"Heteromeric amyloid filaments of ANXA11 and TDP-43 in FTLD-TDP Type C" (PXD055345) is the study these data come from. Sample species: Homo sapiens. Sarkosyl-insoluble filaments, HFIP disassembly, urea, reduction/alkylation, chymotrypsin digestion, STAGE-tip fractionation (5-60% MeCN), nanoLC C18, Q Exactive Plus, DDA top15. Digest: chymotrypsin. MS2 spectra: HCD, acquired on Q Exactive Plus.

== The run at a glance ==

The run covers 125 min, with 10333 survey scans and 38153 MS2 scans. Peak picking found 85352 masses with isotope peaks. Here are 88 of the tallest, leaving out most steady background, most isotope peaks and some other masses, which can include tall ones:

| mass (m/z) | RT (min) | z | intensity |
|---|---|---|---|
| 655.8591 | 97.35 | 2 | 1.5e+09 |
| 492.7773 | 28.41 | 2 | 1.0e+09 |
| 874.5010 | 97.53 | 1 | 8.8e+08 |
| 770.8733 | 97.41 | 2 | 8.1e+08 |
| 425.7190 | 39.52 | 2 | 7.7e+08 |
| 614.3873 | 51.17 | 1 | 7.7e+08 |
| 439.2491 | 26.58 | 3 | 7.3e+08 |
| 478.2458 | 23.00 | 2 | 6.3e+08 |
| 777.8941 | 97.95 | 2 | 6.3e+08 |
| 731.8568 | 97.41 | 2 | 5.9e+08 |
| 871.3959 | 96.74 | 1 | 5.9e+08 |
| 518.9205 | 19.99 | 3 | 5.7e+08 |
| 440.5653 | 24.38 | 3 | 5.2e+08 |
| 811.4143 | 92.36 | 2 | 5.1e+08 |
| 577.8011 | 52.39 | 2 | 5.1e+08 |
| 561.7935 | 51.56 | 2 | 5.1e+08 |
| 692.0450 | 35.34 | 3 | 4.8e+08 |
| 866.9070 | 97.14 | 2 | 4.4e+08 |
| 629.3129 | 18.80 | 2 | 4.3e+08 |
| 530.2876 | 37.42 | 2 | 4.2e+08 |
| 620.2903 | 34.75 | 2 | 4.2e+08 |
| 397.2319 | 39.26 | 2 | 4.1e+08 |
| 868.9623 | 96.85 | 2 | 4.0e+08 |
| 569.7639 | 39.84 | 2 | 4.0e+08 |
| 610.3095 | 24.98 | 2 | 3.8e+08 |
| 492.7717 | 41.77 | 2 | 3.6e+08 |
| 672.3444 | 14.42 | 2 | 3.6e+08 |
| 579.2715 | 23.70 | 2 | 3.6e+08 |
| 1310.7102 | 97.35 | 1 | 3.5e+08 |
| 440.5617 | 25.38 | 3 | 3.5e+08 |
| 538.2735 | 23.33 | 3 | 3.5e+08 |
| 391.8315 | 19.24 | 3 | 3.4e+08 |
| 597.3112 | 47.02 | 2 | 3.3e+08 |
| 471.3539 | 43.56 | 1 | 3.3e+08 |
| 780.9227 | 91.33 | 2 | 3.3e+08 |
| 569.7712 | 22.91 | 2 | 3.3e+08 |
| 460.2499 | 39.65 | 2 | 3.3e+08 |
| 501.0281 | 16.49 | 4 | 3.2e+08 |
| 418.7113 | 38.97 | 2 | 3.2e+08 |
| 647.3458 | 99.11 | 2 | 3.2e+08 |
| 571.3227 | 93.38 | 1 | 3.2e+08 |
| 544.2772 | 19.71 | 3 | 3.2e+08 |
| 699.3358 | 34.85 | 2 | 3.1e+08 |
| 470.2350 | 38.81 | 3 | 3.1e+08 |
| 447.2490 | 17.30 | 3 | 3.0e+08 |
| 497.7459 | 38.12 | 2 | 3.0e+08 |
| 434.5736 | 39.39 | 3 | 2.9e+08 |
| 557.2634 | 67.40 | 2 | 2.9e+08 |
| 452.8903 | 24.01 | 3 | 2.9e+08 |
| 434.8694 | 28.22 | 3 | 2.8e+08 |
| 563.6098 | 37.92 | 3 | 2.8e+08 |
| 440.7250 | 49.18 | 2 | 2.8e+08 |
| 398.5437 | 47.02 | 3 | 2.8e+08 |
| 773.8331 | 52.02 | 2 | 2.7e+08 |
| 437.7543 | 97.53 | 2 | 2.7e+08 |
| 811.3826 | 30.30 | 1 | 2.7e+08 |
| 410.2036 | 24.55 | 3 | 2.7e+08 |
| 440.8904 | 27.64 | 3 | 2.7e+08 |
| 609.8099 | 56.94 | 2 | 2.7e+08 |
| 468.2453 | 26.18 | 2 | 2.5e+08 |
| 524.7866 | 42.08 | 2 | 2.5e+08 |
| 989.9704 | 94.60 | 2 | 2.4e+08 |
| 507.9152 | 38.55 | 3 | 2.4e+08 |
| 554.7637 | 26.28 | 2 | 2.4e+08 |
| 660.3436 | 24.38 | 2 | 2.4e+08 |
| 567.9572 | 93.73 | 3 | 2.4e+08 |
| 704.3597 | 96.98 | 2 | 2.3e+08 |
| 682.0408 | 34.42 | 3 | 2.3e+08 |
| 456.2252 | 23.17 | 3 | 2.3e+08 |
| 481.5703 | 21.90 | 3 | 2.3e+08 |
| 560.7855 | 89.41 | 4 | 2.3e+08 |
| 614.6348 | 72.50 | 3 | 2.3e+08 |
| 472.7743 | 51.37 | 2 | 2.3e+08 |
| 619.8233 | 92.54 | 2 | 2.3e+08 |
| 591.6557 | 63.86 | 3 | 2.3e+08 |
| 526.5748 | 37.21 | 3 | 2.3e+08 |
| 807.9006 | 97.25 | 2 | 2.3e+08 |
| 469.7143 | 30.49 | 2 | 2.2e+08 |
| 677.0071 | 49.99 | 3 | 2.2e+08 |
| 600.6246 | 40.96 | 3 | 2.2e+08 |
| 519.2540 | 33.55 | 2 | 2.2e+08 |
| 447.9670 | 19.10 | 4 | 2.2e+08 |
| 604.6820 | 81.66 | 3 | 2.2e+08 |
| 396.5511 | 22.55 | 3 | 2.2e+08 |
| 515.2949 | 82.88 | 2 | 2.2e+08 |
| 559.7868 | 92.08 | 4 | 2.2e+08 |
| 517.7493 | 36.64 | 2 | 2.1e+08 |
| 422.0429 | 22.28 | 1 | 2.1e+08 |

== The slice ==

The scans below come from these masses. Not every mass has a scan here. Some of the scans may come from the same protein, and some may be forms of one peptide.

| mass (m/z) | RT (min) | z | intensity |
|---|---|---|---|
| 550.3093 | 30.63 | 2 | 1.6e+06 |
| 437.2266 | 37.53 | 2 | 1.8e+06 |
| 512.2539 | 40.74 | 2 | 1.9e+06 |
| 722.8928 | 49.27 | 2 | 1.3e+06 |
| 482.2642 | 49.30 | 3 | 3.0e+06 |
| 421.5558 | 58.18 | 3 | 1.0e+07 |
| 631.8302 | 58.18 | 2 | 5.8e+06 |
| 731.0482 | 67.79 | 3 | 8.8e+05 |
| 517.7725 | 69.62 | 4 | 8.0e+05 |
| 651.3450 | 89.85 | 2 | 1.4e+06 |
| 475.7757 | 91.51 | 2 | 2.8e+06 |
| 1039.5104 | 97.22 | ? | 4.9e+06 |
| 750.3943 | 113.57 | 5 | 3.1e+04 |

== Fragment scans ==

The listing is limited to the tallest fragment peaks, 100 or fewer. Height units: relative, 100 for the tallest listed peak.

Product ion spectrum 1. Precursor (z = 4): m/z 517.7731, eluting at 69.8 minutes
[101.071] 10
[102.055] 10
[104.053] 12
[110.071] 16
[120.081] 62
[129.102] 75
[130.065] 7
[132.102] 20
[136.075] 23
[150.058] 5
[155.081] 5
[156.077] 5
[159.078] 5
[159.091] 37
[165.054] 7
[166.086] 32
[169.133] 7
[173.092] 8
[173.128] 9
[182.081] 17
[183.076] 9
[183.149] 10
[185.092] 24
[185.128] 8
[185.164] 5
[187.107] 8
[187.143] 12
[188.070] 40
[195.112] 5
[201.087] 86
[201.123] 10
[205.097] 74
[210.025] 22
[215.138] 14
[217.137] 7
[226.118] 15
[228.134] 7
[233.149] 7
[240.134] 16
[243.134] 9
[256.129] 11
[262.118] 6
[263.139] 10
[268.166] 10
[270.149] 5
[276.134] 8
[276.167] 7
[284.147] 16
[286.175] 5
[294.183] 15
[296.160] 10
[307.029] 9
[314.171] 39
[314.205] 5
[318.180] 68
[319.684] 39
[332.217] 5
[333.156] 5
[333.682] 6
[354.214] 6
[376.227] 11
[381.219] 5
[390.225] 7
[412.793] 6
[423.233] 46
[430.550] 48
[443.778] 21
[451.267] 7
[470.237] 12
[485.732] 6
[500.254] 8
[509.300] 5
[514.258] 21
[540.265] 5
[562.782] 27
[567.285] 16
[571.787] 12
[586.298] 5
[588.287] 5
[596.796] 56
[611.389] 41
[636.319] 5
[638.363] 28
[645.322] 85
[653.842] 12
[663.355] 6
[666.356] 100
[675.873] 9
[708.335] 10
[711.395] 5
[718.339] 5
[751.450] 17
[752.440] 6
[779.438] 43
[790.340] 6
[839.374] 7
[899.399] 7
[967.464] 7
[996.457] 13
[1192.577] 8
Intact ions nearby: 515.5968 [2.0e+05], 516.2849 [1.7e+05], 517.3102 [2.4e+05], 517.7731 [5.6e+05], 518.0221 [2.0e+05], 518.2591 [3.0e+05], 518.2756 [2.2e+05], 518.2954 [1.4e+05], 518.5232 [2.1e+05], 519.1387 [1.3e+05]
Fragment ions: 166.086 -> y1 +F, 294.183 -> y2 +K, 708.335 -> y6, 839.374 -> y7 +M, 967.464 -> y8 +K, 1192.577 -> y10 +PQ, 596.796 -> y10++, 645.322 -> y11++ +P, 430.550 -> y11+++, 185.092 -> b2 +SP, 470.237 -> b4 +RE, 567.285 -> b5 +P, 284.147 -> b5++, 666.356 -> b6 +V, 333.682 -> b6++, 779.438 -> b7 +L, 390.225 -> b7++, 588.287 -> y10-NH3++, 636.319 -> y11-H2O++, 381.219 -> b7-H2O++, 638.363 -> a6, 354.214 -> int(PQK), 451.267 -> int(PPQK), 101.071 -> imm(Q), 102.055 -> imm(E), 104.053 -> imm(M), 120.081 -> imm(F)
Ranking:
#1 SPREPVLPPQKMGPMEKF | very high

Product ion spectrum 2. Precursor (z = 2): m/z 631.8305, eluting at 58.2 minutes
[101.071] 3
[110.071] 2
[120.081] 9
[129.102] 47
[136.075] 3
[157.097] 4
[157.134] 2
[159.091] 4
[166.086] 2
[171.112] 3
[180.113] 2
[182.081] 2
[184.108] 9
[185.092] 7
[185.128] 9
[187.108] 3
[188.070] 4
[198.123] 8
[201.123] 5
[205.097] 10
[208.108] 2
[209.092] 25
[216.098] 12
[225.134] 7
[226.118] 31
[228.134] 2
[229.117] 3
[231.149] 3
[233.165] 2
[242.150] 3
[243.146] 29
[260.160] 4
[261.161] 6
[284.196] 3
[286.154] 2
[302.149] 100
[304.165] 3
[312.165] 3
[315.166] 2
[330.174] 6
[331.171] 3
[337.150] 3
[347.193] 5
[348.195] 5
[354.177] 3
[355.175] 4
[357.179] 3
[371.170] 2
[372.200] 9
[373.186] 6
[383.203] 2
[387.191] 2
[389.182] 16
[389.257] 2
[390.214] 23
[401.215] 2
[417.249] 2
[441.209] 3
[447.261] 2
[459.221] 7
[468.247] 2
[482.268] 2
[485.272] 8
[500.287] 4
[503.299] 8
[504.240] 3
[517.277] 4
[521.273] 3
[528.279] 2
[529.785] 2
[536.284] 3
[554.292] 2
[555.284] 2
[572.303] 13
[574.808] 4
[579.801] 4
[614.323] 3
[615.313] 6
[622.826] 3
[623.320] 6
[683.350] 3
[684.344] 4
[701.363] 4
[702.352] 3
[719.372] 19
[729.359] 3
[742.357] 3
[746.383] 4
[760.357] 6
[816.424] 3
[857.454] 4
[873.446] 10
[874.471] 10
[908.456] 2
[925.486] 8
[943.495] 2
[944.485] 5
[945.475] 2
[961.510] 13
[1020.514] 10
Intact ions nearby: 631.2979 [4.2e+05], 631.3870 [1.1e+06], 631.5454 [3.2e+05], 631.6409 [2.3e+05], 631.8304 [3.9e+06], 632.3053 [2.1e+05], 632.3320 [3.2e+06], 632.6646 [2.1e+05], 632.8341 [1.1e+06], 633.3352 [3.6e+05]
Fragment ions: 205.097 -> y1 +W, 302.149 -> y2 +P, 389.182 -> y3 +S, 517.277 -> y4 +K, 760.357 -> y6 +EN, 873.446 -> y7 +L, 1020.514 -> y8 +F, 574.808 -> y9++ +K, 243.146 -> b2 +NK, 390.214 -> b3 +F, 503.299 -> b4 +L, 746.383 -> b6 +EN, 874.471 -> b7 +K, 961.510 -> b8 +S, 529.785 -> b9++ +P, 371.170 -> y3-H2O, 742.357 -> y6-H2O, 225.134 -> b2-H2O, 226.118 -> b2-NH3, 372.200 -> b3-H2O, 373.186 -> b3-NH3, 614.323 -> b5-H2O, 615.313 -> b5-NH3, 729.359 -> b6-NH3, 857.454 -> b7-NH3, 943.495 -> b8-H2O, 944.485 -> b8-NH3, 521.273 -> b9-NH3++, 622.826 -> precursor-H2O++, 623.320 -> precursor-NH3++, 157.097 -> int(SP-CO), 185.092 -> int(SP), 233.165 -> int(FL-CO), 261.161 -> int(FL), 357.179 -> int(LEN), 389.257 -> int(KFL), 459.221 -> int(ENKS), 485.272 -> int(LENK), 120.081 -> imm(F), 159.091 -> imm(W)
Ranking:
#1 NKFLENKSPW | very high

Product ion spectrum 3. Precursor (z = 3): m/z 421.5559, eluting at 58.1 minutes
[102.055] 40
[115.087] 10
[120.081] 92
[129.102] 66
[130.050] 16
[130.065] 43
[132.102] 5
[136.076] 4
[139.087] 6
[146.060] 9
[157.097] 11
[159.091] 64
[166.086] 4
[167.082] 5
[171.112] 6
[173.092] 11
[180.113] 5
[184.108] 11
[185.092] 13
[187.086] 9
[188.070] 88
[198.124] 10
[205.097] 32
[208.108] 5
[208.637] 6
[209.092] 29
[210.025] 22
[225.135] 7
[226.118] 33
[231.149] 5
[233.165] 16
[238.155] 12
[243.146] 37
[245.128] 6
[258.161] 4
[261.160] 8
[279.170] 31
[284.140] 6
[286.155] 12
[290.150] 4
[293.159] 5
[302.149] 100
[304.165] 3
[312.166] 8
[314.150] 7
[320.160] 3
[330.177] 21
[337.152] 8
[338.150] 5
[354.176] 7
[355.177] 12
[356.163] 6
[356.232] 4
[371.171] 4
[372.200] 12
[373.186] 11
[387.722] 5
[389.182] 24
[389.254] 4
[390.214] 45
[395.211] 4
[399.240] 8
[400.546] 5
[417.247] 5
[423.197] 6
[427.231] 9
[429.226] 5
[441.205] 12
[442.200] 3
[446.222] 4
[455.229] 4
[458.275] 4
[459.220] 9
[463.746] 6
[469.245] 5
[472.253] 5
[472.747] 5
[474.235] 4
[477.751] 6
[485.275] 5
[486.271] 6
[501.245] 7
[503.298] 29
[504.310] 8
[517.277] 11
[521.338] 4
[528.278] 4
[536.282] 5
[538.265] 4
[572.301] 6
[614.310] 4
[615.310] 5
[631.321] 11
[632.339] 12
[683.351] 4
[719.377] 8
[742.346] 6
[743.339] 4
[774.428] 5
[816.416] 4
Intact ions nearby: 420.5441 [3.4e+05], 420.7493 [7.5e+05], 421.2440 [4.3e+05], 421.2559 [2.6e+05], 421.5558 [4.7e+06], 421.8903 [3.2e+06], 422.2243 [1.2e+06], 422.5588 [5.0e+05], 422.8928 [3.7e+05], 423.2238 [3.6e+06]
The same neutral mass as scan 2, at another charge and at about the same time. Shared peaks include scan 2's b2, b3, b4, y1, y2, y3 and y4.
Fragment ions: 205.097 -> y1 +W, 302.149 -> y2 +P, 389.182 -> y3 +S, 517.277 -> y4 +K, 631.321 -> y5 +N, 243.146 -> b2 +NK, 390.214 -> b3 +F, 503.298 -> b4 +L, 632.339 -> b5 +E, 187.086 -> y1-H2O, 284.140 -> y2-H2O, 371.171 -> y3-H2O, 742.346 -> y6-H2O, 743.339 -> y6-NH3, 225.135 -> b2-H2O, 226.118 -> b2-NH3, 372.200 -> b3-H2O, 373.186 -> b3-NH3, 486.271 -> b4-NH3, 615.310 -> b5-NH3, 429.226 -> b7-NH3++, 472.253 -> b8-H2O++, 472.747 -> b8-NH3++, 157.097 -> int(SP-CO), 167.082 -> int(SP-H2O), 185.092 -> int(SP), 233.165 -> int(FL-CO), 261.160 -> int(FL), 312.166 -> int(NKS-H2O), 330.177 -> int(NKS), 389.254 -> int(KFL), 427.231 -> int(NKSP), 459.220 -> int(ENKS), 485.275 -> int(LENK), 102.055 -> imm(E), 120.081 -> imm(F), 159.091 -> imm(W)
Ranking:
#1 NKFLENKSPW | very high

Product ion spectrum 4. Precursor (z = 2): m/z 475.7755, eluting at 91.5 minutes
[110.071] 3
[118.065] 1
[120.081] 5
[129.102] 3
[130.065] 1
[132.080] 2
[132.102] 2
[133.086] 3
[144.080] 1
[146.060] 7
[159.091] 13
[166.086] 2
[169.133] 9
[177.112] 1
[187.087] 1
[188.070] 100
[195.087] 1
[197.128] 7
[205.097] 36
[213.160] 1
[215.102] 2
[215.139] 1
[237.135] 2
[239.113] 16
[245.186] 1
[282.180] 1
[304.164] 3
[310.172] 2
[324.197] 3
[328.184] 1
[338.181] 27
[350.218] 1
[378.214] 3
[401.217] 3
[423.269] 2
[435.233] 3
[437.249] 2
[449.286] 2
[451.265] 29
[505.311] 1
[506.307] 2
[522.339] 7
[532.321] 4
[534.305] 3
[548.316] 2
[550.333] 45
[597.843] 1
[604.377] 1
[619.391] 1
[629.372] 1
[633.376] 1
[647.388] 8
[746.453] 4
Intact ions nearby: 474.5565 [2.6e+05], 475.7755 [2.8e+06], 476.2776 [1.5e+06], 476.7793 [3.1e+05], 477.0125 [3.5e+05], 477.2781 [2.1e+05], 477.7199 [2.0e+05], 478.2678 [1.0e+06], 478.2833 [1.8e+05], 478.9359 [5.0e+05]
Fragment ions: 205.097 -> y1 +W, 304.164 -> y2 +V, 401.217 -> y3 +P, 239.113 -> b2 +TH, 338.181 -> b3 +V, 451.265 -> b4 +L, 550.333 -> b5 +V, 647.388 -> b6 +P, 324.197 -> b6++, 746.453 -> b7 +V, 187.087 -> y1-H2O, 532.321 -> b5-H2O, 629.372 -> b6-H2O, 423.269 -> a4, 522.339 -> a5, 619.391 -> a6, 169.133 -> int(VP-CO), 197.128 -> int(VP), 213.160 -> int(VL), 237.135 -> int(HV), 350.218 -> int(HVL), 449.286 -> int(HVLV), 110.071 -> imm(H), 159.091 -> imm(W)
Ranking:
#1 THVLVPVW | very high

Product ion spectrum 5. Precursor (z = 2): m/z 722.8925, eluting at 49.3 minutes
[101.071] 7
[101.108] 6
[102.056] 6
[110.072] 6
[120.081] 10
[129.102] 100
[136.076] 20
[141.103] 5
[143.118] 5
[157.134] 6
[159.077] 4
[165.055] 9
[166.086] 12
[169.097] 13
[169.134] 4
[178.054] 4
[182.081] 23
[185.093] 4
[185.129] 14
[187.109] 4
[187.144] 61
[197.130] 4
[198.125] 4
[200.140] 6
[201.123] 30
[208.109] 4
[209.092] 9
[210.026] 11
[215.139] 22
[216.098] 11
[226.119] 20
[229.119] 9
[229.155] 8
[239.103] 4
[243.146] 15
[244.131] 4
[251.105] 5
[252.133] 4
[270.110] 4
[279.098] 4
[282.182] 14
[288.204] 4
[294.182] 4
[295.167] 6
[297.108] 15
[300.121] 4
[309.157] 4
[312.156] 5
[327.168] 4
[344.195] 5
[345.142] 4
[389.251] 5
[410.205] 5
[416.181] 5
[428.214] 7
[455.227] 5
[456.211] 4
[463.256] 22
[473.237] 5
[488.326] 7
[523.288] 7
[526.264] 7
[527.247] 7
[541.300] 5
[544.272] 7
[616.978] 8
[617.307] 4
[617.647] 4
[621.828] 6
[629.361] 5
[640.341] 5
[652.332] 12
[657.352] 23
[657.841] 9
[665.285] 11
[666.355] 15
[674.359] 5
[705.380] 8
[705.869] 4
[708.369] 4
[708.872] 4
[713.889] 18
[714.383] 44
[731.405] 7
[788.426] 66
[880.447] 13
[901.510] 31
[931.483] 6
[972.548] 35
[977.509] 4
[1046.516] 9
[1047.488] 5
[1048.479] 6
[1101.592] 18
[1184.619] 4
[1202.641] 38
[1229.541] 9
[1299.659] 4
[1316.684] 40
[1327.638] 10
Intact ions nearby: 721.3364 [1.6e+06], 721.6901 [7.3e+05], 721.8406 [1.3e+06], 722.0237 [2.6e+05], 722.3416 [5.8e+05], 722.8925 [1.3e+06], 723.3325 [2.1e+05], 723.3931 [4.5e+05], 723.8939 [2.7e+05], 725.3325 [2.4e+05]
Fragment ions: 288.204 -> y2 +RL, 389.251 -> y3 +T, 731.405 -> y6 +NEV, 788.426 -> y7 +G, 901.510 -> y8 +I, 972.548 -> y9 +A, 1101.592 -> y10 +E, 1202.641 -> y11 +T, 1316.684 -> y12 +N, 243.146 -> b2 +KN, 344.195 -> b3 +T, 473.237 -> b4 +E, 544.272 -> b5 +A, 657.352 -> b6 +I, 714.383 -> b7 +G, 1184.619 -> y11-H2O, 1299.659 -> y12-NH3, 226.119 -> b2-NH3, 327.168 -> b3-NH3, 455.227 -> b4-H2O, 456.211 -> b4-NH3, 526.264 -> b5-H2O, 527.247 -> b5-NH3, 101.108 -> a1, 629.361 -> a6, 713.889 -> precursor-H2O++, 345.142 -> int(NTE), 416.181 -> int(NTEA), 102.056 -> imm(E)
Ranking:
#1 KNTEAIGNEVTRL | very high

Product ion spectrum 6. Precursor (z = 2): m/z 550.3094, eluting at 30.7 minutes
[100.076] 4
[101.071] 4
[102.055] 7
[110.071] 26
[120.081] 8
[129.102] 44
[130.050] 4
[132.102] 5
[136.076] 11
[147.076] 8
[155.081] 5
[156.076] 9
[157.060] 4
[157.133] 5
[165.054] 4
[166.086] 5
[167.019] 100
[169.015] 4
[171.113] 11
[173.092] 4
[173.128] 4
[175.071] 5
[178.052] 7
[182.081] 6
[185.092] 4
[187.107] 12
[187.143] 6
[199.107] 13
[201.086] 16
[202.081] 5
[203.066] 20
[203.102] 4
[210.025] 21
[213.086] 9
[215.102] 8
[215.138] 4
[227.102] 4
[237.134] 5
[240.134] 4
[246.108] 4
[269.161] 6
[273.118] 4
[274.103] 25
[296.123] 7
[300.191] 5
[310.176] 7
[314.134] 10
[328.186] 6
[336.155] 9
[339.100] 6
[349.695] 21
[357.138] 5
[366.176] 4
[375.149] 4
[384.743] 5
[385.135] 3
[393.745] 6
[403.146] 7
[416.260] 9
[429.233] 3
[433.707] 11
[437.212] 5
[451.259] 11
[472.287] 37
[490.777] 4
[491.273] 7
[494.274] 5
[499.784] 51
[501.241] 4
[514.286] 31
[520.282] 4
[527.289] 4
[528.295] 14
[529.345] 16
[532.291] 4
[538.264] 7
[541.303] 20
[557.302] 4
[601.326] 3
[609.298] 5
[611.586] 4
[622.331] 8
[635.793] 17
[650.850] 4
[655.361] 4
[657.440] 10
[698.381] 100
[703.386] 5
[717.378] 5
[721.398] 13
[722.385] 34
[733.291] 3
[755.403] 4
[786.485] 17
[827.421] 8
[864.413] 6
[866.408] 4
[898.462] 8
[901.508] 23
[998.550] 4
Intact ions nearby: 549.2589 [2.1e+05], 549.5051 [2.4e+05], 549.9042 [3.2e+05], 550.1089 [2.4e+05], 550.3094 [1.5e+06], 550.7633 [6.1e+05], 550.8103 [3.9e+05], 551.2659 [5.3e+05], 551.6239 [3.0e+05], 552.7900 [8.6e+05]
Fragment ions: 147.076 -> y1 +Q, 416.260 -> y3 +RL, 529.345 -> y4 +L, 657.440 -> y5 +K, 786.485 -> y6 +E, 393.745 -> y6++, 901.508 -> y7 +D, 451.259 -> y7++, 499.784 -> y8++ +P, 199.107 -> b2 +TP, 314.134 -> b3 +D, 130.050 -> y1-NH3, 384.743 -> y6-H2O++, 490.777 -> y8-H2O++, 491.273 -> y8-NH3++, 296.123 -> b3-H2O, 171.113 -> a2, 541.303 -> precursor-H2O++, 101.071 -> imm(Q), 102.055 -> imm(E)
Ranking:
#1 TPDEKLRLQ | very high

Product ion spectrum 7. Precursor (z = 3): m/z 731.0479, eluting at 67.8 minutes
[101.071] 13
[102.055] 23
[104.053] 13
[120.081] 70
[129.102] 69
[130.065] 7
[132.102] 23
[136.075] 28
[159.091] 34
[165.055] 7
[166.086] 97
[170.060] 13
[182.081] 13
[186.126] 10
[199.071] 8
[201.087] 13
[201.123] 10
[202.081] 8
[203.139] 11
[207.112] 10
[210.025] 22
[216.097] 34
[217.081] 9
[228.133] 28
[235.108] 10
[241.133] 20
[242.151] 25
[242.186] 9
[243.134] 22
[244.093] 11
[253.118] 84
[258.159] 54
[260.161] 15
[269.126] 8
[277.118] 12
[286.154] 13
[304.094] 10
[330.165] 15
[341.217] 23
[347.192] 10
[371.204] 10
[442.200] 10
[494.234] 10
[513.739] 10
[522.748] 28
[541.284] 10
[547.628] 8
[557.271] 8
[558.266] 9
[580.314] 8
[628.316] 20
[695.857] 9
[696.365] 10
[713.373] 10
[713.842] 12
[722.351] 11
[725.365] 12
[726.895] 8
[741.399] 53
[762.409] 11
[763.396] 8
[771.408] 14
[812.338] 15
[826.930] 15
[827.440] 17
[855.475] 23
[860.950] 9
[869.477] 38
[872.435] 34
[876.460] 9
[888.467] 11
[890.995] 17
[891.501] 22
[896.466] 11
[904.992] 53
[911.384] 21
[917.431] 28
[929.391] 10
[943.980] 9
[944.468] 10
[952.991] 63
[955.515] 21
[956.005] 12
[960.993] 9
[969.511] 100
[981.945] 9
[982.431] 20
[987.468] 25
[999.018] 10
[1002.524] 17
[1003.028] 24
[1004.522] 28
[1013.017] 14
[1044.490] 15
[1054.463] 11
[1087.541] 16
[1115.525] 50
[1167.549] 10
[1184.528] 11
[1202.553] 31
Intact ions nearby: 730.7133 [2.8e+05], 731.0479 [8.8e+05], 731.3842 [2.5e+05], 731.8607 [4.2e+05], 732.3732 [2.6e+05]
Fragment ions: 166.086 -> y1 +F, 253.118 -> y2 +S, 762.409 -> y7, 888.467 -> y17++, 952.991 -> y18++ +E, 1002.524 -> y19++ +V, 286.154 -> b2 +WV, 1087.541 -> b9, 771.408 -> b14++, 869.477 -> b16++ +PV, 904.992 -> b17++ +A, 969.511 -> b18++ +E, 1013.017 -> b19++ +S, 235.108 -> y2-H2O, 872.435 -> y9-H2O, 943.980 -> y18-H2O++, 944.468 -> y18-NH3++, 860.950 -> b16-NH3++, 896.466 -> b17-NH3++, 960.993 -> b18-NH3++, 1004.522 -> b19-NH3++, 258.159 -> a2, 242.151 -> int(GAL), 102.055 -> imm(E), 120.081 -> imm(F), 159.091 -> imm(W), 1003.028 -> y19++ 13C
Ranking:
#1 WVEESTARKGRGALPVAESF selected as M+1 | very high

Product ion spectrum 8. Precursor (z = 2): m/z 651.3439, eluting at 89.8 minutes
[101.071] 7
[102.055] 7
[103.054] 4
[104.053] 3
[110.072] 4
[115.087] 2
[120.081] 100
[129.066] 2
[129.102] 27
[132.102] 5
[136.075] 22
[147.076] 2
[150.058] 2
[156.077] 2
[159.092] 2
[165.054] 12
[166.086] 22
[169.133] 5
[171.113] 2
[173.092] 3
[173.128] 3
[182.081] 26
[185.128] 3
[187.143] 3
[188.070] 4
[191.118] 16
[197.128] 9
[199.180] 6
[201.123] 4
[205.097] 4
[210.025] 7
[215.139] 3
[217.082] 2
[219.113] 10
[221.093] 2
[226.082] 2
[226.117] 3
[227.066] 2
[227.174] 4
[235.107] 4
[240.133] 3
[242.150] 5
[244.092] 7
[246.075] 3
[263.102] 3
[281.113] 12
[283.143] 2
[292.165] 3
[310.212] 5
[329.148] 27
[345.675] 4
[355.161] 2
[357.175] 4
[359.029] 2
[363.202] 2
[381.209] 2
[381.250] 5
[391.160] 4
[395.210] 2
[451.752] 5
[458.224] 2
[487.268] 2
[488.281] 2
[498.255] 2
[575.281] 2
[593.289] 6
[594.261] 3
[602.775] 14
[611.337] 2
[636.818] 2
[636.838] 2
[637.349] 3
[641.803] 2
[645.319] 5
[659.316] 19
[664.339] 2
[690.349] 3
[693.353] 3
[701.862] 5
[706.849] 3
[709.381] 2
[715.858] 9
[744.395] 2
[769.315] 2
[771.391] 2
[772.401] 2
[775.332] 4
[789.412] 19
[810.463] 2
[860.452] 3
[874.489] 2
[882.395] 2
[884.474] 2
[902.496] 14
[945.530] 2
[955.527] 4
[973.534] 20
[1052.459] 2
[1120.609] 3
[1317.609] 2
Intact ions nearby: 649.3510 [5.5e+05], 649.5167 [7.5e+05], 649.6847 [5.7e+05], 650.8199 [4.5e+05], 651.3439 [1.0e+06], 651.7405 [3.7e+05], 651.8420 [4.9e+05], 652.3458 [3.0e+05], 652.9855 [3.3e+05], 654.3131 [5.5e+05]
Fragment ions: 182.081 -> y1 +Y, 329.148 -> y2 +F, 292.165 -> b2 +YK, 363.202 -> b3 +A, 593.289 -> b5 +TE, 690.349 -> b6 +P, 345.675 -> b6++, 789.412 -> b7 +V, 395.210 -> b7++, 902.496 -> b8 +I, 451.752 -> b8++, 973.534 -> b9 +A, 487.268 -> b9++, 1120.609 -> b10 +F, 575.281 -> b5-H2O, 955.527 -> b9-H2O, 169.133 -> int(PV-CO), 173.092 -> int(AT), 185.128 -> int(IA), 191.118 -> int(AF-CO), 197.128 -> int(PV), 219.113 -> int(AF), 310.212 -> int(PVI), 381.250 -> int(PVIA), 102.055 -> imm(E), 120.081 -> imm(F), 136.075 -> imm(Y)
Ranking:
#1 YKATEPVIAFY | very high

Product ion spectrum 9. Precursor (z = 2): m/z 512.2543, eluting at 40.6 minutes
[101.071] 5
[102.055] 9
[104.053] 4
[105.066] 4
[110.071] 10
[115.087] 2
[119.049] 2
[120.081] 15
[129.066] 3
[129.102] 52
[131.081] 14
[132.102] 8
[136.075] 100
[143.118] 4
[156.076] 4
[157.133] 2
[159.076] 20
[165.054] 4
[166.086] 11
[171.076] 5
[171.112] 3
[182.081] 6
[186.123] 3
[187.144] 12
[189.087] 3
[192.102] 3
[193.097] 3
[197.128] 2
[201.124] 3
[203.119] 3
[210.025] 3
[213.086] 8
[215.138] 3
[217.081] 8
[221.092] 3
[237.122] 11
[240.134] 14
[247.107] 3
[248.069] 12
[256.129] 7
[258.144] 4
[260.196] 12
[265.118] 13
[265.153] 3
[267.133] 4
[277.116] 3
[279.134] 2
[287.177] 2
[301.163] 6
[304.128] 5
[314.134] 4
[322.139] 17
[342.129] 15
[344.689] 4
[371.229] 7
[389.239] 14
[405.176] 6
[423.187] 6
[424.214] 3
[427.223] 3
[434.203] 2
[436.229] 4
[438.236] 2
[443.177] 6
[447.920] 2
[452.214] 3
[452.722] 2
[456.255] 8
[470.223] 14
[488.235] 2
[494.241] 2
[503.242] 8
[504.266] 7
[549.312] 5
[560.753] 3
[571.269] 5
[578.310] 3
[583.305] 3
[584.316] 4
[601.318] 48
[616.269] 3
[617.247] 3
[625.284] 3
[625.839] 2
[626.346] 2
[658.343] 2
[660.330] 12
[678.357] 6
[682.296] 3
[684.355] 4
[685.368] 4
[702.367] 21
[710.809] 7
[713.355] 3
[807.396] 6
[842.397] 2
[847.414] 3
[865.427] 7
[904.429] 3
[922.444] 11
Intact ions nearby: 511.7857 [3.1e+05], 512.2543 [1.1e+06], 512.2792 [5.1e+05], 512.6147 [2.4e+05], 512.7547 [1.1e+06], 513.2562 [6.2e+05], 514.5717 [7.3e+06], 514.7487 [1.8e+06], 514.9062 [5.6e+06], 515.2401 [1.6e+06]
Fragment ions: 132.102 -> y1 +L, 260.196 -> y2 +K, 389.239 -> y3 +E, 504.266 -> y4 +D, 601.318 -> y5 +P, 301.163 -> y5++, 702.367 -> y6 +T, 865.427 -> y7 +Y, 922.444 -> y8 +G, 159.076 -> b2 +TG, 322.139 -> b3 +Y, 423.187 -> b4 +T, 371.229 -> y3-H2O, 583.305 -> y5-H2O, 684.355 -> y6-H2O, 847.414 -> y7-H2O, 424.214 -> y7-H2O++, 452.722 -> y8-H2O++, 304.128 -> b3-H2O, 405.176 -> b4-H2O, 131.081 -> a2, 193.097 -> int(GY-CO), 213.086 -> int(PD), 221.092 -> int(GY), 237.122 -> int(YT-CO), 240.134 -> int(EK-H2O), 247.107 -> int(YT-H2O), 258.144 -> int(EK), 265.118 -> int(YT), 314.134 -> int(TPD), 342.129 -> int(PDE), 443.177 -> int(TPDE), 470.223 -> int(PDEK), 102.055 -> imm(E), 136.075 -> imm(Y)
Ranking:
#1 TGYTPDEKL | very high
Probable second peptide in the scan: RAIDQEEKGKITF, 3+, precursor 512.28. Ions: 166.086 -> y1, 267.133 -> y2, 456.255 -> b4, 584.316 -> b5, 713.355 -> b6, 842.397 -> b7

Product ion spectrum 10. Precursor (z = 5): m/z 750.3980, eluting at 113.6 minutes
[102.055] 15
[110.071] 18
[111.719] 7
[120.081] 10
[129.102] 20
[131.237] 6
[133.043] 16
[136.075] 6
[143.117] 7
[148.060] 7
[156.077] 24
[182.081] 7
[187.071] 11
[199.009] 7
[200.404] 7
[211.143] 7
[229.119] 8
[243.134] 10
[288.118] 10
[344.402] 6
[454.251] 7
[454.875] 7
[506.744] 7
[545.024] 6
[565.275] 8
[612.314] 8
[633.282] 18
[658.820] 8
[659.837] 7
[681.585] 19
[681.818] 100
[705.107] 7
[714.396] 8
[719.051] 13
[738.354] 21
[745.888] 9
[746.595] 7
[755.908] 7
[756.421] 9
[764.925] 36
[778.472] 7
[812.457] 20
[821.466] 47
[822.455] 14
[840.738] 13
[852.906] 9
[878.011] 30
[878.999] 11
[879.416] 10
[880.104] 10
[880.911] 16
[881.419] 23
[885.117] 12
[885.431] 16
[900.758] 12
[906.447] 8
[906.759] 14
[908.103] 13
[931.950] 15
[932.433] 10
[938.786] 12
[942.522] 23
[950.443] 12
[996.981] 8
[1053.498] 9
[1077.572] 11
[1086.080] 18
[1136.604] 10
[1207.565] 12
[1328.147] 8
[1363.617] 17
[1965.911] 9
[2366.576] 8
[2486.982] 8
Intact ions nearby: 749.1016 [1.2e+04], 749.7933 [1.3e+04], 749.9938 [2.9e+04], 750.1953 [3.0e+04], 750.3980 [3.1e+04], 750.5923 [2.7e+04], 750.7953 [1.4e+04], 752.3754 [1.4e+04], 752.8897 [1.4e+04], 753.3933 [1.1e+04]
Fragment ions: 156.077 -> y1 +H, 633.282 -> y5, 681.818 -> y11++, 454.875 -> y11+++, 738.354 -> y12++ +I, 880.911 -> y15++ +GEV, 714.396 -> b13++, 764.925 -> b14++ +T, 821.466 -> b15++ +I, 878.011 -> b16++ +L, 942.522 -> b17++ +E, 1086.080 -> b20++ +TGE, 755.908 -> b14-H2O++, 756.421 -> b14-NH3++, 812.457 -> b15-H2O++, 1077.572 -> b20-NH3++, 143.117 -> a2, 187.071 -> int(GE), 211.143 -> int(IP), 229.119 -> int(VE), 243.134 -> int(LE), 288.118 -> int(ETG), 102.055 -> imm(E), 110.071 -> imm(H), 120.081 -> imm(F), 881.419 -> y15++ 13C
Ranking:
#1 GIVEKKSRIFPGDTILETGEVIPPMKEFPDQHH selected as M+3 | high

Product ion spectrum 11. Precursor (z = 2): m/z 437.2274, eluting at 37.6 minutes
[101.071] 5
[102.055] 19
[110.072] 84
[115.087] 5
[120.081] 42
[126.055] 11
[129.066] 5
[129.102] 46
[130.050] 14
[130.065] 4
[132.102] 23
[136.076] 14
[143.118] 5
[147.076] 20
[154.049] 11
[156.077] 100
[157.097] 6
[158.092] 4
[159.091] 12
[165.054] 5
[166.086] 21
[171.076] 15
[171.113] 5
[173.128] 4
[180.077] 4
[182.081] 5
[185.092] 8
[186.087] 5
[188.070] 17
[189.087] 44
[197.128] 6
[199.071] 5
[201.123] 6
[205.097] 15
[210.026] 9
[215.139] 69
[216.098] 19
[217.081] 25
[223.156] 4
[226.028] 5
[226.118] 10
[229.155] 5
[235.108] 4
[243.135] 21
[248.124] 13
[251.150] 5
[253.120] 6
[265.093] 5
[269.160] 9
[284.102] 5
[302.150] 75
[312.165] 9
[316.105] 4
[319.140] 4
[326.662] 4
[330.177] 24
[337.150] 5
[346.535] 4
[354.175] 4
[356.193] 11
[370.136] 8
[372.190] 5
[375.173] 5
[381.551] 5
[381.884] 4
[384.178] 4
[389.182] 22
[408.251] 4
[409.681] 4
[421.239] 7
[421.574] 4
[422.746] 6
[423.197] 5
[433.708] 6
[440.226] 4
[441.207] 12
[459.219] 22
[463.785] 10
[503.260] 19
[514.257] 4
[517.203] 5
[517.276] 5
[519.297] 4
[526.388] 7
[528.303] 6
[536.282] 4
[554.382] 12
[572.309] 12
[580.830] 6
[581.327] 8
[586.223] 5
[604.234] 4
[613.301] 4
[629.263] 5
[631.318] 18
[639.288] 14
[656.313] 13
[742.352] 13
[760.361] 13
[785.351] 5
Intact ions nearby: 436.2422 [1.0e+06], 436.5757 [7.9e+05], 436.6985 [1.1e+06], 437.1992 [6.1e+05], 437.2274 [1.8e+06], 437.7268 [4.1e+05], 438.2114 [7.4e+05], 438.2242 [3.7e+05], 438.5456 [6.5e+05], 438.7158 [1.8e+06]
Relative to scan 3, this peptide measures about 389.21 Da lighter. The peaks in common include that scan's y1, y2, y3, y4 and y5. Shifted by that mass: scan 3's b5 to 243.135 (b2 here).
Fragment ions: 205.097 -> y1 +W, 302.150 -> y2 +P, 389.182 -> y3 +S, 517.276 -> y4 +K, 631.318 -> y5 +N, 760.361 -> y6 +E, 243.135 -> b2 +LE, 572.309 -> b5 +NKS, 742.352 -> y6-H2O, 215.139 -> a2, 312.165 -> int(NKS-H2O), 330.177 -> int(NKS), 354.175 -> int(ENK-H2O), 372.190 -> int(ENK), 459.219 -> int(ENKS), 102.055 -> imm(E), 159.091 -> imm(W)
Ranking:
#1 LENKSPW | very high

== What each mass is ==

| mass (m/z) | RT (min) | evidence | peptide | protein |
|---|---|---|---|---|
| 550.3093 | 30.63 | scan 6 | TPDEKLRLQ | NDUFB6 |
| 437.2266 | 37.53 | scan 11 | LENKSPW | NDUFB6 |
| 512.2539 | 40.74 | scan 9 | TGYTPDEKL | NDUFB6 |
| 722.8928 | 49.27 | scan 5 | KNTEAIGNEVTRL | PI4KA |
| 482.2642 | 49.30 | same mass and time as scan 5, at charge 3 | KNTEAIGNEVTRL | PI4KA |
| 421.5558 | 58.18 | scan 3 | NKFLENKSPW | NDUFB6 |
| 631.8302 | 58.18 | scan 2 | NKFLENKSPW | NDUFB6 |
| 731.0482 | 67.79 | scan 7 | WVEESTARKGRGALPVAESF selected as M+1 | PI4KA |
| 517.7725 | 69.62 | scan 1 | SPREPVLPPQKMGPMEKF | NDUFB6 |
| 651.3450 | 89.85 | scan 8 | YKATEPVIAFY | AK1 |
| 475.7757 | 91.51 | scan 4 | THVLVPVW | NDUFB6 |
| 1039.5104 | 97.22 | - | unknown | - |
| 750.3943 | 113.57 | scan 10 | GIVEKKSRIFPGDTILETGEVIPPMKEFPDQHH selected as M+3 | NDUFB6 |

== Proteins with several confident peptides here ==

- Scans 1, 2, 3, 4, 6, 9, 10 and 11: 7 peptides of NADH dehydrogenase [ubiquinone] 1 beta subcomplex subunit 6 (NDUFB6, O95139). These scans cover residues 2-13, 29-46, 48-57, 73-80 and 96-128 of its 128 residues.
- Scans 5 and 7: 2 peptides of Phosphatidylinositol 4-kinase alpha (PI4KA, P42356). These scans cover residues 112-131 and 1563-1575 of its 2102 residues.